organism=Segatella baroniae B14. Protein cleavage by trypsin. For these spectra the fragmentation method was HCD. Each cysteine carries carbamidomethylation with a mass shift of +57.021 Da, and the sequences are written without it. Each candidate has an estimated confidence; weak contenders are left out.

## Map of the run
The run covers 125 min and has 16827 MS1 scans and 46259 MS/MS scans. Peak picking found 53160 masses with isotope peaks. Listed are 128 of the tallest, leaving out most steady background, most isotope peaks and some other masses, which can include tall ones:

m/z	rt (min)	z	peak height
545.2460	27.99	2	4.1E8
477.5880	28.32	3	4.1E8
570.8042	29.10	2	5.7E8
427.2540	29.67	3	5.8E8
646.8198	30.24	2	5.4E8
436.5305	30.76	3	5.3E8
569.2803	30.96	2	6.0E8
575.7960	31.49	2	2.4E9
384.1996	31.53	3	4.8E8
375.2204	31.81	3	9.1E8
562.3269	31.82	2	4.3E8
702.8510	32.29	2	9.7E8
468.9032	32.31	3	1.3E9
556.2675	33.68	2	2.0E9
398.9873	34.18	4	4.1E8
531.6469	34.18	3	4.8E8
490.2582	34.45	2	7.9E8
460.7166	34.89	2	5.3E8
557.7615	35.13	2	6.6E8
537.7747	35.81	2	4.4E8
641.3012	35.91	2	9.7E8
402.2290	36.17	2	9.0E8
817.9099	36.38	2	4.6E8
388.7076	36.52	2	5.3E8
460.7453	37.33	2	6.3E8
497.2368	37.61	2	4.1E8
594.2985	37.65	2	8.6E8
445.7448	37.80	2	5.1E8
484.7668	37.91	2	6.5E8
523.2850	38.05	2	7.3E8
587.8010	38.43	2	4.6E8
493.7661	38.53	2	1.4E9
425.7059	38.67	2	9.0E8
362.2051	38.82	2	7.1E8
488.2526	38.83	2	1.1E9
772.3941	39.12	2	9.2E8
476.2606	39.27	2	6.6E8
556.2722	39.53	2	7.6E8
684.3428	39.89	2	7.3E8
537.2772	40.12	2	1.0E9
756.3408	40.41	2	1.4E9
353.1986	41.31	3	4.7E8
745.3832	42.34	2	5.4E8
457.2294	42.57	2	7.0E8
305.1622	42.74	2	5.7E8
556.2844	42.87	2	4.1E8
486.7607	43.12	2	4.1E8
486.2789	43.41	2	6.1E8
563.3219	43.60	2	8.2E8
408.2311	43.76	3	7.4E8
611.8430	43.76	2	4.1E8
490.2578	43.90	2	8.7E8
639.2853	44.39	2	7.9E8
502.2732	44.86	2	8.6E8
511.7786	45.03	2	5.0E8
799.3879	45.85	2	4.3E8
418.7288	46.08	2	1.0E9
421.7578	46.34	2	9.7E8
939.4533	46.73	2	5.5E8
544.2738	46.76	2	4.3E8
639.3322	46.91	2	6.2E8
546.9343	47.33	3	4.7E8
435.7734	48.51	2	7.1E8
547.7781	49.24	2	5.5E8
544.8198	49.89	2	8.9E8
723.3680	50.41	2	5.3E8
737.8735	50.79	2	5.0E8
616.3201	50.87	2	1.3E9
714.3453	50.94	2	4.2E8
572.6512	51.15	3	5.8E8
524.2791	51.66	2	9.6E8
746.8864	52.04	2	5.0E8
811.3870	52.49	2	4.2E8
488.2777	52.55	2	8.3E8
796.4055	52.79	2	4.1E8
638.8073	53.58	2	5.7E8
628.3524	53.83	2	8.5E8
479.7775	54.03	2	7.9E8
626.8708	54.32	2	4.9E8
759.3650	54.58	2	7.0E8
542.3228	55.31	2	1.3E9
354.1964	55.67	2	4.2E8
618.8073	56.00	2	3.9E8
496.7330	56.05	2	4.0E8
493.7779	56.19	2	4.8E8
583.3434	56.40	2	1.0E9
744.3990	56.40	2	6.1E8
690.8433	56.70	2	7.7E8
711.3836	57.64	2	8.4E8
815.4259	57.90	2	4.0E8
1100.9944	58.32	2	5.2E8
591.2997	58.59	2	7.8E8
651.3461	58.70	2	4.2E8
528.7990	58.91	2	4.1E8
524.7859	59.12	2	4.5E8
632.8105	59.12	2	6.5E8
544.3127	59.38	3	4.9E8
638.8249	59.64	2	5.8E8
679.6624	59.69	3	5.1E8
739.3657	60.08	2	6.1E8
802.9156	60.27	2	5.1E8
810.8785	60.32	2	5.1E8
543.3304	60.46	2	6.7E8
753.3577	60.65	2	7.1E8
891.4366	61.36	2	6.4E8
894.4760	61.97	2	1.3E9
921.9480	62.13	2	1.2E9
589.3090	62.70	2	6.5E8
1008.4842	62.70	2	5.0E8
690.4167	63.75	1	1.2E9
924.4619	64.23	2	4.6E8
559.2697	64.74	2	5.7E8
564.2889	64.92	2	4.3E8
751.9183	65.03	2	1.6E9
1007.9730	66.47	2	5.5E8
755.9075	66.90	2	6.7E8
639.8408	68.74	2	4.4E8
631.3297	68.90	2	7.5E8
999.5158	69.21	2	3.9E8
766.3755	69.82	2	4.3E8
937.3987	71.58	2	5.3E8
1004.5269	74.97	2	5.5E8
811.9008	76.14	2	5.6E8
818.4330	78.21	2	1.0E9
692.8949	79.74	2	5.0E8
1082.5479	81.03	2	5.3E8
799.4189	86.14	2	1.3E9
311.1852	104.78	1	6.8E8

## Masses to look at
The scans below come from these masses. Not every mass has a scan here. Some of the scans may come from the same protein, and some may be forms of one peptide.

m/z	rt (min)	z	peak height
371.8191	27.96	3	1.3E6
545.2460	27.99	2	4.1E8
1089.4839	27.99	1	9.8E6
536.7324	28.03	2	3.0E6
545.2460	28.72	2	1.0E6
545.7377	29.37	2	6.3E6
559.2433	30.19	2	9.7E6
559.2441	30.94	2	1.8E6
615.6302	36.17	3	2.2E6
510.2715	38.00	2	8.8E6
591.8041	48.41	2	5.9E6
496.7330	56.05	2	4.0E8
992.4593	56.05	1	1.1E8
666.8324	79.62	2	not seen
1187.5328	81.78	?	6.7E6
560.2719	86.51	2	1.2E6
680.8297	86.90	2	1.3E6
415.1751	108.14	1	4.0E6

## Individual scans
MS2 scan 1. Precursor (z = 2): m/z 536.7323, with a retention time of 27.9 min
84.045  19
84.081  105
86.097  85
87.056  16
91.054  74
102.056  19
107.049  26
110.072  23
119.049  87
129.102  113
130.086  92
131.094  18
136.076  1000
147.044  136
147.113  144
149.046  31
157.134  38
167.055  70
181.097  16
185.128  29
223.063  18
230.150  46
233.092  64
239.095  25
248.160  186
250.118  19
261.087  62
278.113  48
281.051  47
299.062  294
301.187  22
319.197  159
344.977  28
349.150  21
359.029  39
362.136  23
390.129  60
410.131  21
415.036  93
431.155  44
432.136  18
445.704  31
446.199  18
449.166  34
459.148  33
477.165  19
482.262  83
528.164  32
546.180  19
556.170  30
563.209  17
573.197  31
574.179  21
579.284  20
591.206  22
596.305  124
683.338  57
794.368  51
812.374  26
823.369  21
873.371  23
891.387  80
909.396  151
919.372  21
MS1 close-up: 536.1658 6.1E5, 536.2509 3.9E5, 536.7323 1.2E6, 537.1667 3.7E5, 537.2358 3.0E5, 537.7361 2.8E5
Fragment ions: {"y1 +K": 147.113, "y2 +T": 248.160, "y3 +A": 319.197, "y4 +Y": 482.262, "y5 +N": 596.305, "y6 +S": 683.338, "y7 +E": 812.374, "y8 +N(-nh3)": 909.396, "b2 +YN(-nh3)": 261.087, "b3 +E": 390.129, "b4 +S": 477.165, "b5 +N": 591.206, "y1-H2O": 129.102, "y1-NH3": 130.086, "y2-H2O": 230.150, "y3-H2O": 301.187, "y5-NH3": 579.284, "y7-H2O": 794.368, "y8-H2O": 891.387, "y8-H2O^2+": 446.199, "b4-H2O": 459.148, "b5-H2O": 573.197, "b5-NH3": 574.179, "a2": 233.092, "a3": 362.136, "a4": 449.166, "a5": 563.209, "int. NY-CO": 250.118, "int. NY": 278.113, "int. NYA": 349.150, "Imm-E-H2O": 84.045, "Imm-K-NH3": 84.081, "Imm-N": 87.056, "Imm-E": 102.056, "Imm-Y": 136.076}
Plausible peptides: {"YN(-nh3)ESNYATK": "likely, 75%"}
From: Outer membrane protein (PBR_0332, D8DXY3, Segatella baroniae), if the peptide is right

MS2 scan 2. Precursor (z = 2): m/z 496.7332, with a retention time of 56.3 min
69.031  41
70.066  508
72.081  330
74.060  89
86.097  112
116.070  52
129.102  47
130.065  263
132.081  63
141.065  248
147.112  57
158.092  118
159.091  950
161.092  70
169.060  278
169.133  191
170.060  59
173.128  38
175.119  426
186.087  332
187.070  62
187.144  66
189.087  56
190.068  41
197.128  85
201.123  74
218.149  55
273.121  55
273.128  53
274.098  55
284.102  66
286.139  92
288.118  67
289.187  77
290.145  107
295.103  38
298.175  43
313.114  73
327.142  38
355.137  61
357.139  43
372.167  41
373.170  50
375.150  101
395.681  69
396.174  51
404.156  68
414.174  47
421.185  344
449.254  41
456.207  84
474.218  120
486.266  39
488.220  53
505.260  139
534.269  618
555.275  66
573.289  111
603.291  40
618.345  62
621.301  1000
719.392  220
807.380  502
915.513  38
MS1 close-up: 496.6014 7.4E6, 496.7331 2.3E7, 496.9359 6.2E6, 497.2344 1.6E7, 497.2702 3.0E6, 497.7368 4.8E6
Fragment ions: {"y1 +R": 175.119, "y2 +D": 290.145, "y3 +M": 421.185, "y4 +L": 534.269, "y5 +S": 621.301, "y6 +W": 807.380, "b2 +AN": 186.087, "b3 +W": 372.167, "y2-NH3": 273.121, "y3-NH3": 404.156, "y5-H2O": 603.291, "y6-NH3^2+": 395.681, "b2-NH3": 169.060, "b3-NH3": 355.137, "a2": 158.092, "precursor-NH3^2+": 488.220, "int. SL-CO": 173.128, "int. SL": 201.123, "Imm-L/I": 86.097, "Imm-W": 159.091}
Plausible peptides: {"ANWSLMDR": "confident, 99%"}
From: Outer membrane protein (PBR_0332, D8DXY3, Segatella baroniae)
Likely also present: TSGEVVPVTLSEAAK [z=3] - y1 147.112, b2 189.087, y2 218.149, y3 289.187, b4 375.150, b5 474.218, y5 505.260, b6 573.289, y6 618.345, y7 719.392, y9 915.513

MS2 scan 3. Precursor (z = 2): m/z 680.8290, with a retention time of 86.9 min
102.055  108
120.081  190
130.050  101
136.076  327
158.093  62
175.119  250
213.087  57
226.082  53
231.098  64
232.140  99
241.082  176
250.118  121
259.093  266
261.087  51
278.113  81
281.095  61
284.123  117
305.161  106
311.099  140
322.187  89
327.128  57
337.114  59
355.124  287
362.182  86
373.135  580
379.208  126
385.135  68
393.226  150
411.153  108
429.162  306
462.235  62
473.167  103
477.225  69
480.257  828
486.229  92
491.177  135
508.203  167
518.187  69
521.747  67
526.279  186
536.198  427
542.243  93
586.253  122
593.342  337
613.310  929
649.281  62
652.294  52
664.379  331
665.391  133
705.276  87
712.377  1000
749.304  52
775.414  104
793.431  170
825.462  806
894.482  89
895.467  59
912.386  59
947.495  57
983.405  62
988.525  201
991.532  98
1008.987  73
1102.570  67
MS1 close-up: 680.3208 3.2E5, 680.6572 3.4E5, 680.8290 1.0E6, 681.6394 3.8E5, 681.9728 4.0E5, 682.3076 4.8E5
Fragment ions: {"y1 +R": 175.119, "y2 +G": 232.140, "y3 +F": 379.208, "y4 +F": 526.279, "y5 +S": 613.310, "y6 +V": 712.377, "y7 +L": 825.462, "y8 +Y": 988.525, "y9 +N": 1102.570, "b1 +(fo)-T": 130.050, "b2 +E": 259.093, "b3 +N": 373.135, "b4 +Y": 536.198, "b5 +L": 649.281, "y1-NH3": 158.093, "y3-NH3": 362.182, "b2-H2O": 241.082, "b3-H2O": 355.124, "b4-H2O": 518.187, "a1": 102.055, "a2": 231.098, "a4": 508.203, "int. NY-CO": 250.118, "int. NY": 278.113, "Imm-F": 120.081, "Imm-Y": 136.076}
Plausible peptides: {"(fo)-TENYLVSFFGR": "probable, 85%", "T(fo)ENYLVSFFGR": "unlikely, 5%"}
From: Outer membrane protein (PBR_0332, D8DXY3, Segatella baroniae)

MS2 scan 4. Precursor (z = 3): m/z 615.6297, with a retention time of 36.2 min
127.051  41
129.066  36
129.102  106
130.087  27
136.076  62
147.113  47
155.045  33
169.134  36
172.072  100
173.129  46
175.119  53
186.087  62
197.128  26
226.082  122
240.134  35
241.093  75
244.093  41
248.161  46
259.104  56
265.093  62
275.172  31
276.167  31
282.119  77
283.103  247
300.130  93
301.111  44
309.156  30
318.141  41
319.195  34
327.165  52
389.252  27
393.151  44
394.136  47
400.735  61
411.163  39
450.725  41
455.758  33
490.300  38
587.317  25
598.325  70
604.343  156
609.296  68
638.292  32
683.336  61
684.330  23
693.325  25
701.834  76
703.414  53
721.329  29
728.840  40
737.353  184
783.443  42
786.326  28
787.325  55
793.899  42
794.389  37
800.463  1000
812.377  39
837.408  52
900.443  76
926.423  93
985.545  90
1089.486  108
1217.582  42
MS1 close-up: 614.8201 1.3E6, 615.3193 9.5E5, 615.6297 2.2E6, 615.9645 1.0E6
Fragment ions: {"y1 +K": 147.113, "y2 +T": 248.161, "y3 +A": 319.195, "y6 +SNY": 683.336, "y7 +E": 812.377, "y8 +N": 926.423, "y9 +Y": 1089.486, "y10 +K": 1217.582, "y10^2+": 609.296, "y12^2+ +GQ": 701.834, "y13^2+ +A": 737.353, "y14^2+ +L": 793.899, "y15^2+ +S": 837.408, "b2 +GN": 172.072, "b3 +S": 259.104, "y1-H2O": 129.102, "y1-NH3": 130.087, "y12-NH3^2+": 693.325, "y13-NH3^2+": 728.840, "b2-NH3": 155.045, "b3-H2O": 241.093, "Imm-Y": 136.076}
Plausible peptides: {"GNSLAGQKYNESNYATK": "confident, 99%"}
From: Outer membrane protein (PBR_0332, D8DXY3, Segatella baroniae)
Likely also present: ENGQPVNTLTR [z=2] - y1 175.119, b2 244.093, y2 276.167, y3 389.252, y4 490.300, y5 604.343, y6 703.414, y7 800.463, y9 985.545

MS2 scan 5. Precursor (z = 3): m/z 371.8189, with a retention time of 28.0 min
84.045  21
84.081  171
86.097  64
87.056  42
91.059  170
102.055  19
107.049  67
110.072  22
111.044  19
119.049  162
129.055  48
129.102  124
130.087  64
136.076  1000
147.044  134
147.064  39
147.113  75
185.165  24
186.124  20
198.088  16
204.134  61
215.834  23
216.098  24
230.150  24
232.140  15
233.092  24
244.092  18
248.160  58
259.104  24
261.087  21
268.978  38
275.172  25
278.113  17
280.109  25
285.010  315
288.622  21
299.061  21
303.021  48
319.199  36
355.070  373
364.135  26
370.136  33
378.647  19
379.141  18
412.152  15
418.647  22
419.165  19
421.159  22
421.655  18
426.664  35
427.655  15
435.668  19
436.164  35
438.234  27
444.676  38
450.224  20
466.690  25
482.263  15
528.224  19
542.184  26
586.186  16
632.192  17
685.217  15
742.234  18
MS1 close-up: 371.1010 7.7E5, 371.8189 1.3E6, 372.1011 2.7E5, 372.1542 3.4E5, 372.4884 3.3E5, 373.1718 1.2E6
Against scan 4, the neutral mass is about 731.43 Da lighter. Shared peaks include scan 4's y1, y2 and y3.
Fragment ions: {"y1 +K": 147.113, "y2 +T": 248.160, "y3 +A": 319.199, "y4 +Y": 482.263, "b2 +YN": 278.113, "b5 +E(al)SN": 632.192, "y1-H2O": 129.102, "y1-NH3": 130.087, "y2-H2O": 230.150, "y8-H2O^2+": 466.690, "b2-NH3": 261.087, "Imm-K-NH3": 84.081, "Imm-N": 87.056, "Imm-Y": 136.076}
Plausible peptides: {"YNESNYATK with an aluminium ion in place of three protons (+23.958 Da) (unlocalised)": "likely, 75%"}
From: Outer membrane protein (PBR_0332, D8DXY3, Segatella baroniae), if the peptide is right

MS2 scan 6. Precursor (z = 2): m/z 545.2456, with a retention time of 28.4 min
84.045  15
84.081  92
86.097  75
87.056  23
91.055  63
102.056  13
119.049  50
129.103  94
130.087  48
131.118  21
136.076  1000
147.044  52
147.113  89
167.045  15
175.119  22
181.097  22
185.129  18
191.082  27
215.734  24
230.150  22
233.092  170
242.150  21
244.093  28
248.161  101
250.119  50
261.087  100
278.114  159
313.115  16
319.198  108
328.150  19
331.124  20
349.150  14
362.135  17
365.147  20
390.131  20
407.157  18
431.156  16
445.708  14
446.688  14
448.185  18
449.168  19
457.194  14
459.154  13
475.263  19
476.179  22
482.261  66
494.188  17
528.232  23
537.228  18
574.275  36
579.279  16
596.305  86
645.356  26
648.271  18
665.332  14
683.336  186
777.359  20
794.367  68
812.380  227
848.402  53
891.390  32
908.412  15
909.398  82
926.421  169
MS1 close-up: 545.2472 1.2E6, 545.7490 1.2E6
Relative to scan 4, the neutral mass is about 755.39 Da lighter. The peaks in common include that scan's y1, y2, y3, y6, y7 and y8.
Fragment ions: {"y1 +K": 147.113, "y2 +T": 248.161, "y3 +A": 319.198, "y4 +Y": 482.261, "y5 +N": 596.305, "y6 +S": 683.336, "y7 +E": 812.380, "y8 +N": 926.421, "b2 +YN": 278.114, "b3 +E": 407.157, "b4 +S": 494.188, "y1-H2O": 129.103, "y1-NH3": 130.087, "y2-H2O": 230.150, "y5-NH3": 579.279, "y6-H2O": 665.332, "y7-H2O": 794.367, "y8-H2O": 908.412, "y8-NH3": 909.398, "b2-NH3": 261.087, "b3-NH3": 390.131, "b4-H2O": 476.179, "a2": 250.119, "int. NE": 244.093, "int. NES-H2O": 313.115, "int. NES": 331.124, "int. NYA": 349.150, "int. SNY": 365.147, "Imm-E-H2O": 84.045, "Imm-K-NH3": 84.081, "Imm-N": 87.056, "Imm-E": 102.056, "Imm-Y": 136.076}
Plausible peptides: {"YNESNYATK": "confident, 99%"}
From: Outer membrane protein (PBR_0332, D8DXY3, Segatella baroniae)

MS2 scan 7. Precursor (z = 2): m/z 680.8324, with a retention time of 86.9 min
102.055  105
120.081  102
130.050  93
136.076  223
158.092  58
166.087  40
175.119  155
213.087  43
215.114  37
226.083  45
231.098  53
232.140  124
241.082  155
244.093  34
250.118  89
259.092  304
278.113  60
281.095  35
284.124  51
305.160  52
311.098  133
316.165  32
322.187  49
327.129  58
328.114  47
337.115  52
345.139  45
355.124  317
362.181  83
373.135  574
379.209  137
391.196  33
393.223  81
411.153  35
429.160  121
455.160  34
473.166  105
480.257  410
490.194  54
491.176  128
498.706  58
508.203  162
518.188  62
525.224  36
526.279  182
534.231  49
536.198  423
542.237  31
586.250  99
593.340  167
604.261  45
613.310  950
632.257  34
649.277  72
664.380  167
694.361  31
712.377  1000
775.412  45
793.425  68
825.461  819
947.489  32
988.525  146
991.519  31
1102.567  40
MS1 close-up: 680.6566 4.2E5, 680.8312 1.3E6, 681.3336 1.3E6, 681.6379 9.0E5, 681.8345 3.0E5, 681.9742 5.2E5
The same precursor as scan 3 and at about the same time. Recurring here: scan 3's y2, y3, y4, y5, y6, y7, y8 and y9.
Fragment ions: {"y1 +R": 175.119, "y2 +G": 232.140, "y3 +F": 379.209, "y4 +F": 526.279, "y5 +S": 613.310, "y6 +V": 712.377, "y7 +L": 825.461, "y8 +Y": 988.525, "y9 +N": 1102.567, "b1 +(fo)-T": 130.050, "b2 +E": 259.092, "b3 +N": 373.135, "b4 +Y": 536.198, "b5 +L": 649.277, "y1-NH3": 158.092, "y2-NH3": 215.114, "y3-NH3": 362.181, "y6-H2O": 694.361, "b2-H2O": 241.082, "b3-H2O": 355.124, "b4-H2O": 518.188, "b5-NH3": 632.257, "a1": 102.055, "a2": 231.098, "a3": 345.139, "a4": 508.203, "int. EN-H2O": 226.083, "int. EN": 244.093, "int. NY-CO": 250.118, "int. NY": 278.113, "int. NYL": 391.196, "Imm-F": 120.081, "Imm-Y": 136.076}
Plausible peptides: {"(fo)-TENYLVSFFGR": "probable, 85%"}
From: Outer membrane protein (PBR_0332, D8DXY3, Segatella baroniae)

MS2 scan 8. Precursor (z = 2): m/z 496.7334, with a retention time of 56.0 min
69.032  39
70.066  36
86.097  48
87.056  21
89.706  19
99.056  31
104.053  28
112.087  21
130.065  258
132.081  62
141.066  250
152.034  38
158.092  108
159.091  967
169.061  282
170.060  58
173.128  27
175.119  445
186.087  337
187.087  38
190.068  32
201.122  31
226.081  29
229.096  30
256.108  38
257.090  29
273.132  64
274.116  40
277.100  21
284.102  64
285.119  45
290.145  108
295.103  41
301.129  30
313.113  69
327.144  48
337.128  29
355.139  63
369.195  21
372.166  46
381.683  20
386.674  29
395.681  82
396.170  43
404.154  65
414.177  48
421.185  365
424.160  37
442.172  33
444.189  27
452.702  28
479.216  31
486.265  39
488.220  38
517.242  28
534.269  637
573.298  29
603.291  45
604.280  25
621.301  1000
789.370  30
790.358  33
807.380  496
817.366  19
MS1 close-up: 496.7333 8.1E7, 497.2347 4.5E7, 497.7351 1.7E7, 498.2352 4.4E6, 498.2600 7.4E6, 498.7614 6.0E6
The same precursor as scan 2 and at about the same time. The peaks in common include that scan's b2, b3, y1, y2, y3, y4, y5 and y6.
Fragment ions: {"y1 +R": 175.119, "y2 +D": 290.145, "y3 +M": 421.185, "y4 +L": 534.269, "y5 +S": 621.301, "y6 +W": 807.380, "b2 +AN": 186.087, "b3 +W": 372.166, "y3-NH3": 404.154, "y4-NH3": 517.242, "y5-H2O": 603.291, "y5-NH3": 604.280, "y6-H2O": 789.370, "y6-NH3": 790.358, "y6-NH3^2+": 395.681, "y7-NH3^2+": 452.702, "b2-NH3": 169.061, "b3-NH3": 355.139, "b4-NH3": 442.172, "a2": 158.092, "precursor-NH3^2+": 488.220, "int. SL-CO": 173.128, "int. SL": 201.122, "int. WS-H2O": 256.108, "int. NW-CO": 273.132, "int. WS": 274.116, "int. NW": 301.129, "Imm-L/I": 86.097, "Imm-N": 87.056, "Imm-M": 104.053, "Imm-R-NH3": 112.087, "Imm-W": 159.091}
Plausible peptides: {"ANWSLMDR": "confident, 99%"}
From: Outer membrane protein (PBR_0332, D8DXY3, Segatella baroniae)

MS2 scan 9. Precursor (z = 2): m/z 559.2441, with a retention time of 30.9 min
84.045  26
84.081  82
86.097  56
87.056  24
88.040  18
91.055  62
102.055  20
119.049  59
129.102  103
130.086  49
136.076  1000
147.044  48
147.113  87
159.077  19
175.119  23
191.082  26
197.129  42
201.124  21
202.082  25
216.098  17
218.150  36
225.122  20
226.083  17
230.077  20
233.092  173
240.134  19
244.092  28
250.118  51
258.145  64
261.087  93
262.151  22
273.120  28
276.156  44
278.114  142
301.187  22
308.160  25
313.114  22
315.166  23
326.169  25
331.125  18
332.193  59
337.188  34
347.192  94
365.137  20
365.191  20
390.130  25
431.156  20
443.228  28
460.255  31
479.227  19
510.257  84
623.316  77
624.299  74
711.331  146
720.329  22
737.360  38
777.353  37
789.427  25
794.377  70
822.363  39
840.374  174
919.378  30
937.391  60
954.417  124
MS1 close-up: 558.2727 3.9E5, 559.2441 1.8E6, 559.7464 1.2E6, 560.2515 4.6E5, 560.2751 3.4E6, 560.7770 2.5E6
Compared with scan 6, this peptide measures about 28.00 Da heavier. Recurring here: that scan's b2 and y1. Moved by the same mass: scan 6's y2 to 276.156, y3 to 347.192, y4 to 510.257, y5 to 624.299, y6 to 711.331.
Fragment ions: {"y1 +K": 147.113, "y2 +T(fo)": 276.156, "y3 +A": 347.192, "y4 +Y": 510.257, "y5 +N": 624.299, "y6 +S": 711.331, "y7 +E": 840.374, "y8 +N": 954.417, "b2 +YN": 278.114, "y1-H2O": 129.102, "y1-NH3": 130.086, "y2-H2O": 258.145, "y7-H2O": 822.363, "y8-NH3": 937.391, "b2-NH3": 261.087, "b3-NH3": 390.130, "a2": 250.118, "int. SN": 202.082, "int. NE-CO": 216.098, "int. NE-H2O": 226.083, "int. NE": 244.092, "int. NES-H2O": 313.114, "int. NES": 331.125, "Imm-E-H2O": 84.045, "Imm-K-NH3": 84.081, "Imm-N": 87.056, "Imm-E": 102.055, "Imm-Y": 136.076}
Plausible peptides: {"YNESNYAT(fo)K": "probable, 90%"}
From: Outer membrane protein (PBR_0332, D8DXY3, Segatella baroniae)

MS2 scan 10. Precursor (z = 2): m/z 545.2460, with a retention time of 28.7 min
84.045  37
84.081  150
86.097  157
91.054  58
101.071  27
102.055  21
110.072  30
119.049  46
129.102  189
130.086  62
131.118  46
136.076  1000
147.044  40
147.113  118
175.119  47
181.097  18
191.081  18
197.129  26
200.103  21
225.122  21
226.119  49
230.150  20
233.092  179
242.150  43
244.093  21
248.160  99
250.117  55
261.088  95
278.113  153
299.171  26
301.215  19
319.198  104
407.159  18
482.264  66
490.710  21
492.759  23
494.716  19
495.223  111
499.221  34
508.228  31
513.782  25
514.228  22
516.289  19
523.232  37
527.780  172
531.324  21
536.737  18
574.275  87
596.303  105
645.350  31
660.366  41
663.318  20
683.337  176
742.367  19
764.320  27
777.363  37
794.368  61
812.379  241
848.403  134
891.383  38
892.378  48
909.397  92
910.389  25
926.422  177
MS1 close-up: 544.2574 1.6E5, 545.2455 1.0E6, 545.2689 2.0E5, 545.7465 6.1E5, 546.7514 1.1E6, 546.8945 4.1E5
Same precursor as scan 6 and at about the same time. The peaks in common include scan 6's y1, y2, y3, y4, y5, y6, y7 and y8.
Fragment ions: {"y1 +K": 147.113, "y2 +T": 248.160, "y3 +A": 319.198, "y4 +Y": 482.264, "y5 +N": 596.303, "y6 +S": 683.337, "y7 +E": 812.379, "y8 +N": 926.422, "b2 +YN": 278.113, "b3 +E": 407.159, "y1-H2O": 129.102, "y1-NH3": 130.086, "y2-H2O": 230.150, "y7-H2O": 794.368, "y8-NH3": 909.397, "b2-NH3": 261.088, "a2": 250.117, "precursor-NH3^2+": 536.737, "int. NE": 244.093, "Imm-E-H2O": 84.045, "Imm-K-NH3": 84.081, "Imm-E": 102.055, "Imm-Y": 136.076}
Plausible peptides: {"YNESNYATK": "confident, 99%"}
From: Outer membrane protein (PBR_0332, D8DXY3, Segatella baroniae)

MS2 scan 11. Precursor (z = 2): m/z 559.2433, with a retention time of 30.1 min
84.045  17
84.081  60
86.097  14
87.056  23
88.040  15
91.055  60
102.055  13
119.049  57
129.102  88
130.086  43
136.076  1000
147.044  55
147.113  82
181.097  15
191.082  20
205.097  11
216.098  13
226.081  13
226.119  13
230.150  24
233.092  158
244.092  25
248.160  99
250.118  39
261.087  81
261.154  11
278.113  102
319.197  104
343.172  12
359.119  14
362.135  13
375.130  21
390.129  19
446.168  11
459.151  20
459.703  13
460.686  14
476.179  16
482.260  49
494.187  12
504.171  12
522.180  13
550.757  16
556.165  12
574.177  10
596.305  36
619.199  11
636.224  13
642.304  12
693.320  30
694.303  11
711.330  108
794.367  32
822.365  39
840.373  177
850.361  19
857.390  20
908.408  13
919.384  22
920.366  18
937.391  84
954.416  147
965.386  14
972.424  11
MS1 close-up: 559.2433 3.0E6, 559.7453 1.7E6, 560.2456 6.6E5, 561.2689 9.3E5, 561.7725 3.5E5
The same precursor as scan 9. A modification may sit on another residue here, which would move the fragments between the two sites. The peaks in common include scan 9's b2, y1, y6, y7 and y8.
Fragment ions: {"y1 +K": 147.113, "y2 +T": 248.160, "y3 +A": 319.197, "y4 +Y": 482.260, "y5 +N": 596.305, "y6 +S(fo)": 711.330, "y7 +E": 840.373, "y8 +N": 954.416, "b2 +YN": 278.113, "b4 +ES(fo)": 522.180, "b5 +N": 636.224, "y1-H2O": 129.102, "y1-NH3": 130.086, "y2-H2O": 230.150, "y6-H2O": 693.320, "y6-NH3": 694.303, "y7-H2O": 822.365, "y8-NH3": 937.391, "b2-NH3": 261.087, "b3-NH3": 390.129, "b4-H2O": 504.171, "b5-NH3": 619.199, "a2": 250.118, "a4": 494.187, "int. NE-CO": 216.098, "int. NE-H2O": 226.081, "int. NE": 244.092, "int. NES(fo)": 359.119, "Imm-E-H2O": 84.045, "Imm-K-NH3": 84.081, "Imm-N": 87.056, "Imm-E": 102.055, "Imm-Y": 136.076}
Plausible peptides: {"YNES(fo)NYATK": "probable, 90%"}
From: Outer membrane protein (PBR_0332, D8DXY3, Segatella baroniae)

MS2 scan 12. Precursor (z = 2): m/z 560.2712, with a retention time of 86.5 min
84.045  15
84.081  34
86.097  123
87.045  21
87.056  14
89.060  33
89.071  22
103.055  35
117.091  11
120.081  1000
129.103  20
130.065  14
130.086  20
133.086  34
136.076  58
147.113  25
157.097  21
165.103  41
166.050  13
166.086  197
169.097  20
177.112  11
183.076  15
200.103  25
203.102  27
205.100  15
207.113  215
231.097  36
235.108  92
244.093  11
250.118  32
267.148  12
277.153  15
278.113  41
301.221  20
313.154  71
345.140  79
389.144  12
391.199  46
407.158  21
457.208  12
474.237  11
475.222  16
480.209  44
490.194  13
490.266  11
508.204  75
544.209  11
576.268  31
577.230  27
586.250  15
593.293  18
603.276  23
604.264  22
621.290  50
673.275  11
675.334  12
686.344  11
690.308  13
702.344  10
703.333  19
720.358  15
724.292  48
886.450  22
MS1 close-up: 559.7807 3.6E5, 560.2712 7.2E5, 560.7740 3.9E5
Fragment ions: {"y1 +F": 166.086, "y2 +F": 313.154, "b2 +TE": 231.097, "b3 +N": 345.140, "b4 +Y": 508.204, "b5 +L": 621.290, "b6 +V": 720.358, "b4-H2O": 490.194, "b5-H2O": 603.276, "b5-NH3": 604.264, "b6-H2O": 702.344, "b6-NH3": 703.333, "a2": 203.102, "a4": 480.209, "a5": 593.293, "int. SF-CO": 207.113, "int. SF": 235.108, "int. EN": 244.093, "int. NY-CO": 250.118, "int. YL": 277.153, "int. NY": 278.113, "int. ENY-H2O": 389.144, "int. NYL": 391.199, "int. ENY": 407.158, "int. NYLV": 490.266, "Imm-E-H2O": 84.045, "Imm-L/I": 86.097, "Imm-N": 87.056, "Imm-F": 120.081, "Imm-Y": 136.076}
Plausible peptides: {"TENYLVSFF": "confident, 99%"}
From: Outer membrane protein (PBR_0332, D8DXY3, Segatella baroniae)

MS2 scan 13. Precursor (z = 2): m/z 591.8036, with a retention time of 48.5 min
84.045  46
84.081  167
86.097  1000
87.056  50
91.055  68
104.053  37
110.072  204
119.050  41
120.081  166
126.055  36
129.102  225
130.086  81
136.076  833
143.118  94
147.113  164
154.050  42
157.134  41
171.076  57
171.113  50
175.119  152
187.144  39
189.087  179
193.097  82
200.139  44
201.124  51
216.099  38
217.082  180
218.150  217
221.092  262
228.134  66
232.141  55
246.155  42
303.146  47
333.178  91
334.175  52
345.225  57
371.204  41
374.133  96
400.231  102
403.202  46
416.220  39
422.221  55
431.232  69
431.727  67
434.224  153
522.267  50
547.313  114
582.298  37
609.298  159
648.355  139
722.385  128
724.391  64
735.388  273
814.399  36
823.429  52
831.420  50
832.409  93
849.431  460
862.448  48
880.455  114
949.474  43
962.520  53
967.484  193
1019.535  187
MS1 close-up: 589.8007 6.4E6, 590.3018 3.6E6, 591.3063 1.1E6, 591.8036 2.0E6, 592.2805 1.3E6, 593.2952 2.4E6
Fragment ions: {"y1 +K": 147.113, "y2 +A": 218.150, "y3 +D": 333.178, "y4 +T": 434.224, "y5 +L": 547.313, "y6 +T": 648.355, "y7 +S": 735.388, "y8 +N": 849.431, "y9 +I": 962.520, "y10 +G": 1019.535, "b2 +YG": 221.092, "b3 +I": 334.175, "y1-H2O": 129.102, "y1-NH3": 130.086, "y2-H2O": 200.139, "y2-NH3": 201.124, "y8-H2O": 831.420, "a2": 193.097, "int. GI-CO": 143.118, "int. ST-H2O": 171.076, "int. GI": 171.113, "int. ST": 189.087, "int. TD": 217.082, "int. IN": 228.134, "Imm-K-NH3": 84.081, "Imm-L/I": 86.097, "Imm-N": 87.056, "Imm-Y": 136.076}
Plausible peptides: {"YGINSTLTDAK": "confident, 99%"}
From: Outer membrane protein (PBR_0332, D8DXY3, Segatella baroniae)

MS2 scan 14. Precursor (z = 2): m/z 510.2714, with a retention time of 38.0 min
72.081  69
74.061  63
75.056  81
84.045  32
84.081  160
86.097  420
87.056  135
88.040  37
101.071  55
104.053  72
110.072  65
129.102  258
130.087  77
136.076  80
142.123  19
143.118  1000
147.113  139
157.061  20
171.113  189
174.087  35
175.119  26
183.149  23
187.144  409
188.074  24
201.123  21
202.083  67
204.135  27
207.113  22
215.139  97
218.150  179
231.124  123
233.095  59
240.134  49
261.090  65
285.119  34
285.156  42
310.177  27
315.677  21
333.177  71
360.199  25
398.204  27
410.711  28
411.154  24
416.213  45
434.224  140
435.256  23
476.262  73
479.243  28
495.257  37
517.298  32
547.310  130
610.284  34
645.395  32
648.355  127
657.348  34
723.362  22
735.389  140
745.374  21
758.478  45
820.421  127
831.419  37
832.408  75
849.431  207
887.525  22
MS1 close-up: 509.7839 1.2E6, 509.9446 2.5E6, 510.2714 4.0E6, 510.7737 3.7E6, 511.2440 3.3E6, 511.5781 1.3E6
Against scan 13, the neutral mass is about 163.06 Da lighter. The peaks in common include that scan's y1, y2, y3, y4, y5, y6, y7 and y8. Moved by the same mass: scan 13's b3 to 171.113 (b2 here).
Fragment ions: {"y1 +K": 147.113, "y2 +A": 218.150, "y3 +D": 333.177, "y4 +T": 434.224, "y5 +L": 547.310, "y6 +T": 648.355, "y7 +S": 735.389, "y8 +N": 849.431, "b2 +GI": 171.113, "b3 +N": 285.156, "y1-H2O": 129.102, "y1-NH3": 130.087, "y2-NH3": 201.123, "y4-H2O": 416.213, "y6-H2O^2+": 315.677, "y8-H2O": 831.419, "y8-NH3": 832.408, "a2": 143.118, "int. NS-CO": 174.087, "int. TL-CO": 187.144, "int. NS": 202.083, "int. TL": 215.139, "Imm-T": 74.061, "Imm-K-NH3": 84.081, "Imm-L/I": 86.097, "Imm-N": 87.056, "Imm-D": 88.040}
Plausible peptides: {"GINSTLTDAK": "confident, 99%"}
From: Outer membrane protein (PBR_0332, D8DXY3, Segatella baroniae)

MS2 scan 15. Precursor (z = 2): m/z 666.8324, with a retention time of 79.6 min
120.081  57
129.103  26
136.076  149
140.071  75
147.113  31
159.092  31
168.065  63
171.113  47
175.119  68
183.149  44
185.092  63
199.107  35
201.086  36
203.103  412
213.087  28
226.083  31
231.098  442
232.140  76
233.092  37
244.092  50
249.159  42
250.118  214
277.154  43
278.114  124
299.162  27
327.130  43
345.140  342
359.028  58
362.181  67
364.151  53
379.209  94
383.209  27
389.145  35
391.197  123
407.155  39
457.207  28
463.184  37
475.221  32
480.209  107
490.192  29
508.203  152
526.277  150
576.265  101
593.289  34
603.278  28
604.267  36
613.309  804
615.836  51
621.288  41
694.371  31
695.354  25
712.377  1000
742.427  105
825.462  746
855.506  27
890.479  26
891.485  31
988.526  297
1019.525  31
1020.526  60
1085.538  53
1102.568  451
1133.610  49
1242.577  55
Compared with scan 3, this peptide measures about 27.99 Da lighter. Shared peaks include that scan's y2, y3, y4, y5, y6, y7, y8 and y9. Moved by the same mass: that scan's b2 to 231.098, b3 to 345.140, b4 to 508.203, b5 to 621.288.
Fragment ions: {"y1 +R": 175.119, "y2 +G": 232.140, "y3 +F": 379.209, "y4 +F": 526.277, "y5 +S": 613.309, "y6 +V": 712.377, "y7 +L": 825.462, "y8 +Y": 988.526, "y9 +N": 1102.568, "b2 +TE": 231.098, "b3 +N": 345.140, "b4 +Y": 508.203, "b5 +L": 621.288, "y3-NH3": 362.181, "y6-H2O": 694.371, "y6-NH3": 695.354, "y9-NH3": 1085.538, "b2-H2O": 213.087, "b3-H2O": 327.130, "b4-H2O": 490.192, "b5-H2O": 603.278, "b5-NH3": 604.267, "a2": 203.103, "a4": 480.209, "a5": 593.289, "int. EN-H2O": 226.083, "int. EN": 244.092, "int. YL-CO": 249.159, "int. NY-CO": 250.118, "int. YL": 277.154, "int. NY": 278.114, "int. ENY-H2O": 389.145, "int. NYL": 391.197, "int. ENY": 407.155, "Imm-F": 120.081, "Imm-Y": 136.076}
Plausible peptides: {"TENYLVSFFGR": "confident, 99%"}
From: Outer membrane protein (PBR_0332, D8DXY3, Segatella baroniae)

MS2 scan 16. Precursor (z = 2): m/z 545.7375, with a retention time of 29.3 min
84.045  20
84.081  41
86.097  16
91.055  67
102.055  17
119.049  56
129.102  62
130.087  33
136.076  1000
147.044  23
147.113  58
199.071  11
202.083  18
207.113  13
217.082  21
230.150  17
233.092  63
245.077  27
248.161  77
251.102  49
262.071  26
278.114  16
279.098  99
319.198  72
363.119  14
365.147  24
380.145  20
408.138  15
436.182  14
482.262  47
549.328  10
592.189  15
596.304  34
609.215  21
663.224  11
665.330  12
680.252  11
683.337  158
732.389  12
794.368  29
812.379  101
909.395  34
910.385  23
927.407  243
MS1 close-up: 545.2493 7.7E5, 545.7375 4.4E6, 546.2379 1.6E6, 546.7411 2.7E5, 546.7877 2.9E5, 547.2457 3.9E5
Against scan 10, the neutral mass is about 0.98 Da heavier. Recurring here: that scan's y1, y2, y3, y4, y5, y6 and y7. Moved by the same mass: scan 10's b2 to 279.098, b3 to 408.138, y8 to 927.407.
Fragment ions: {"y1 +K": 147.113, "y2 +T": 248.161, "y3 +A": 319.198, "y4 +Y": 482.262, "y5 +N": 596.304, "y6 +S": 683.337, "y7 +E": 812.379, "y8 +N(deam)": 927.407, "b2 +YN(deam)": 279.098, "b3 +E": 408.138, "b5 +SN": 609.215, "y1-H2O": 129.102, "y1-NH3": 130.087, "y2-H2O": 230.150, "y6-H2O": 665.330, "y7-H2O": 794.368, "y8-H2O": 909.395, "y8-NH3": 910.385, "b2-NH3": 262.071, "b5-NH3": 592.189, "a2": 251.102, "a3": 380.145, "int. ES-H2O": 199.071, "int. SN": 202.083, "int. ES": 217.082, "int. N(deam)E": 245.077, "int. NY": 278.114, "int. SNY": 365.147, "int. SNYA": 436.182, "Imm-E-H2O": 84.045, "Imm-K-NH3": 84.081, "Imm-E": 102.055, "Imm-Y": 136.076}
Plausible peptides: {"YN(deam)ESNYATK": "confident, 99%"}
From: Outer membrane protein (PBR_0332, D8DXY3, Segatella baroniae)

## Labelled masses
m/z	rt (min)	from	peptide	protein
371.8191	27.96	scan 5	YNESNYATK plus an aluminium ion in place of three protons (+23.958 Da), site not determined (uncertain)	Outer membrane protein (D8DXY3), if the peptide is right
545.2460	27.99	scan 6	YNESNYATK	Outer membrane protein (D8DXY3)
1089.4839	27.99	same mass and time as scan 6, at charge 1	YNESNYATK	Outer membrane protein (D8DXY3)
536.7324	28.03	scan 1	YN(-nh3)ESNYATK (uncertain)	Outer membrane protein (D8DXY3), if the peptide is right
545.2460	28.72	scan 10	YNESNYATK	Outer membrane protein (D8DXY3)
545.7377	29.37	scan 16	YN(deam)ESNYATK	Outer membrane protein (D8DXY3)
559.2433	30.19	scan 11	YNES(fo)NYATK	Outer membrane protein (D8DXY3)
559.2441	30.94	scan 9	YNESNYAT(fo)K	Outer membrane protein (D8DXY3)
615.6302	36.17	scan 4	GNSLAGQKYNESNYATK	Outer membrane protein (D8DXY3)
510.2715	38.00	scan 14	GINSTLTDAK	Outer membrane protein (D8DXY3)
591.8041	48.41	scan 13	YGINSTLTDAK	Outer membrane protein (D8DXY3)
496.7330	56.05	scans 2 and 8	ANWSLMDR	Outer membrane protein (D8DXY3)
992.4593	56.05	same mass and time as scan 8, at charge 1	ANWSLMDR	Outer membrane protein (D8DXY3)
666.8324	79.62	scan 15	TENYLVSFFGR	Outer membrane protein (D8DXY3)
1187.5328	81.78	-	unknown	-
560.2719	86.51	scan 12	TENYLVSFF	Outer membrane protein (D8DXY3)
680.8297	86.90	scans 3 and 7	(fo)-TENYLVSFFGR	Outer membrane protein (D8DXY3)
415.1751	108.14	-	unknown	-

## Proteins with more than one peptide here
- Scans 2, 3, 4, 6, 7, 8, 9, 10, 11, 12, 13, 14, 15 and 16: 7 peptides of Outer membrane protein (PBR_0332, D8DXY3, Segatella baroniae). These scans cover residues 562-608 of its 1030 residues. Scans 1 and 5 may belong here too.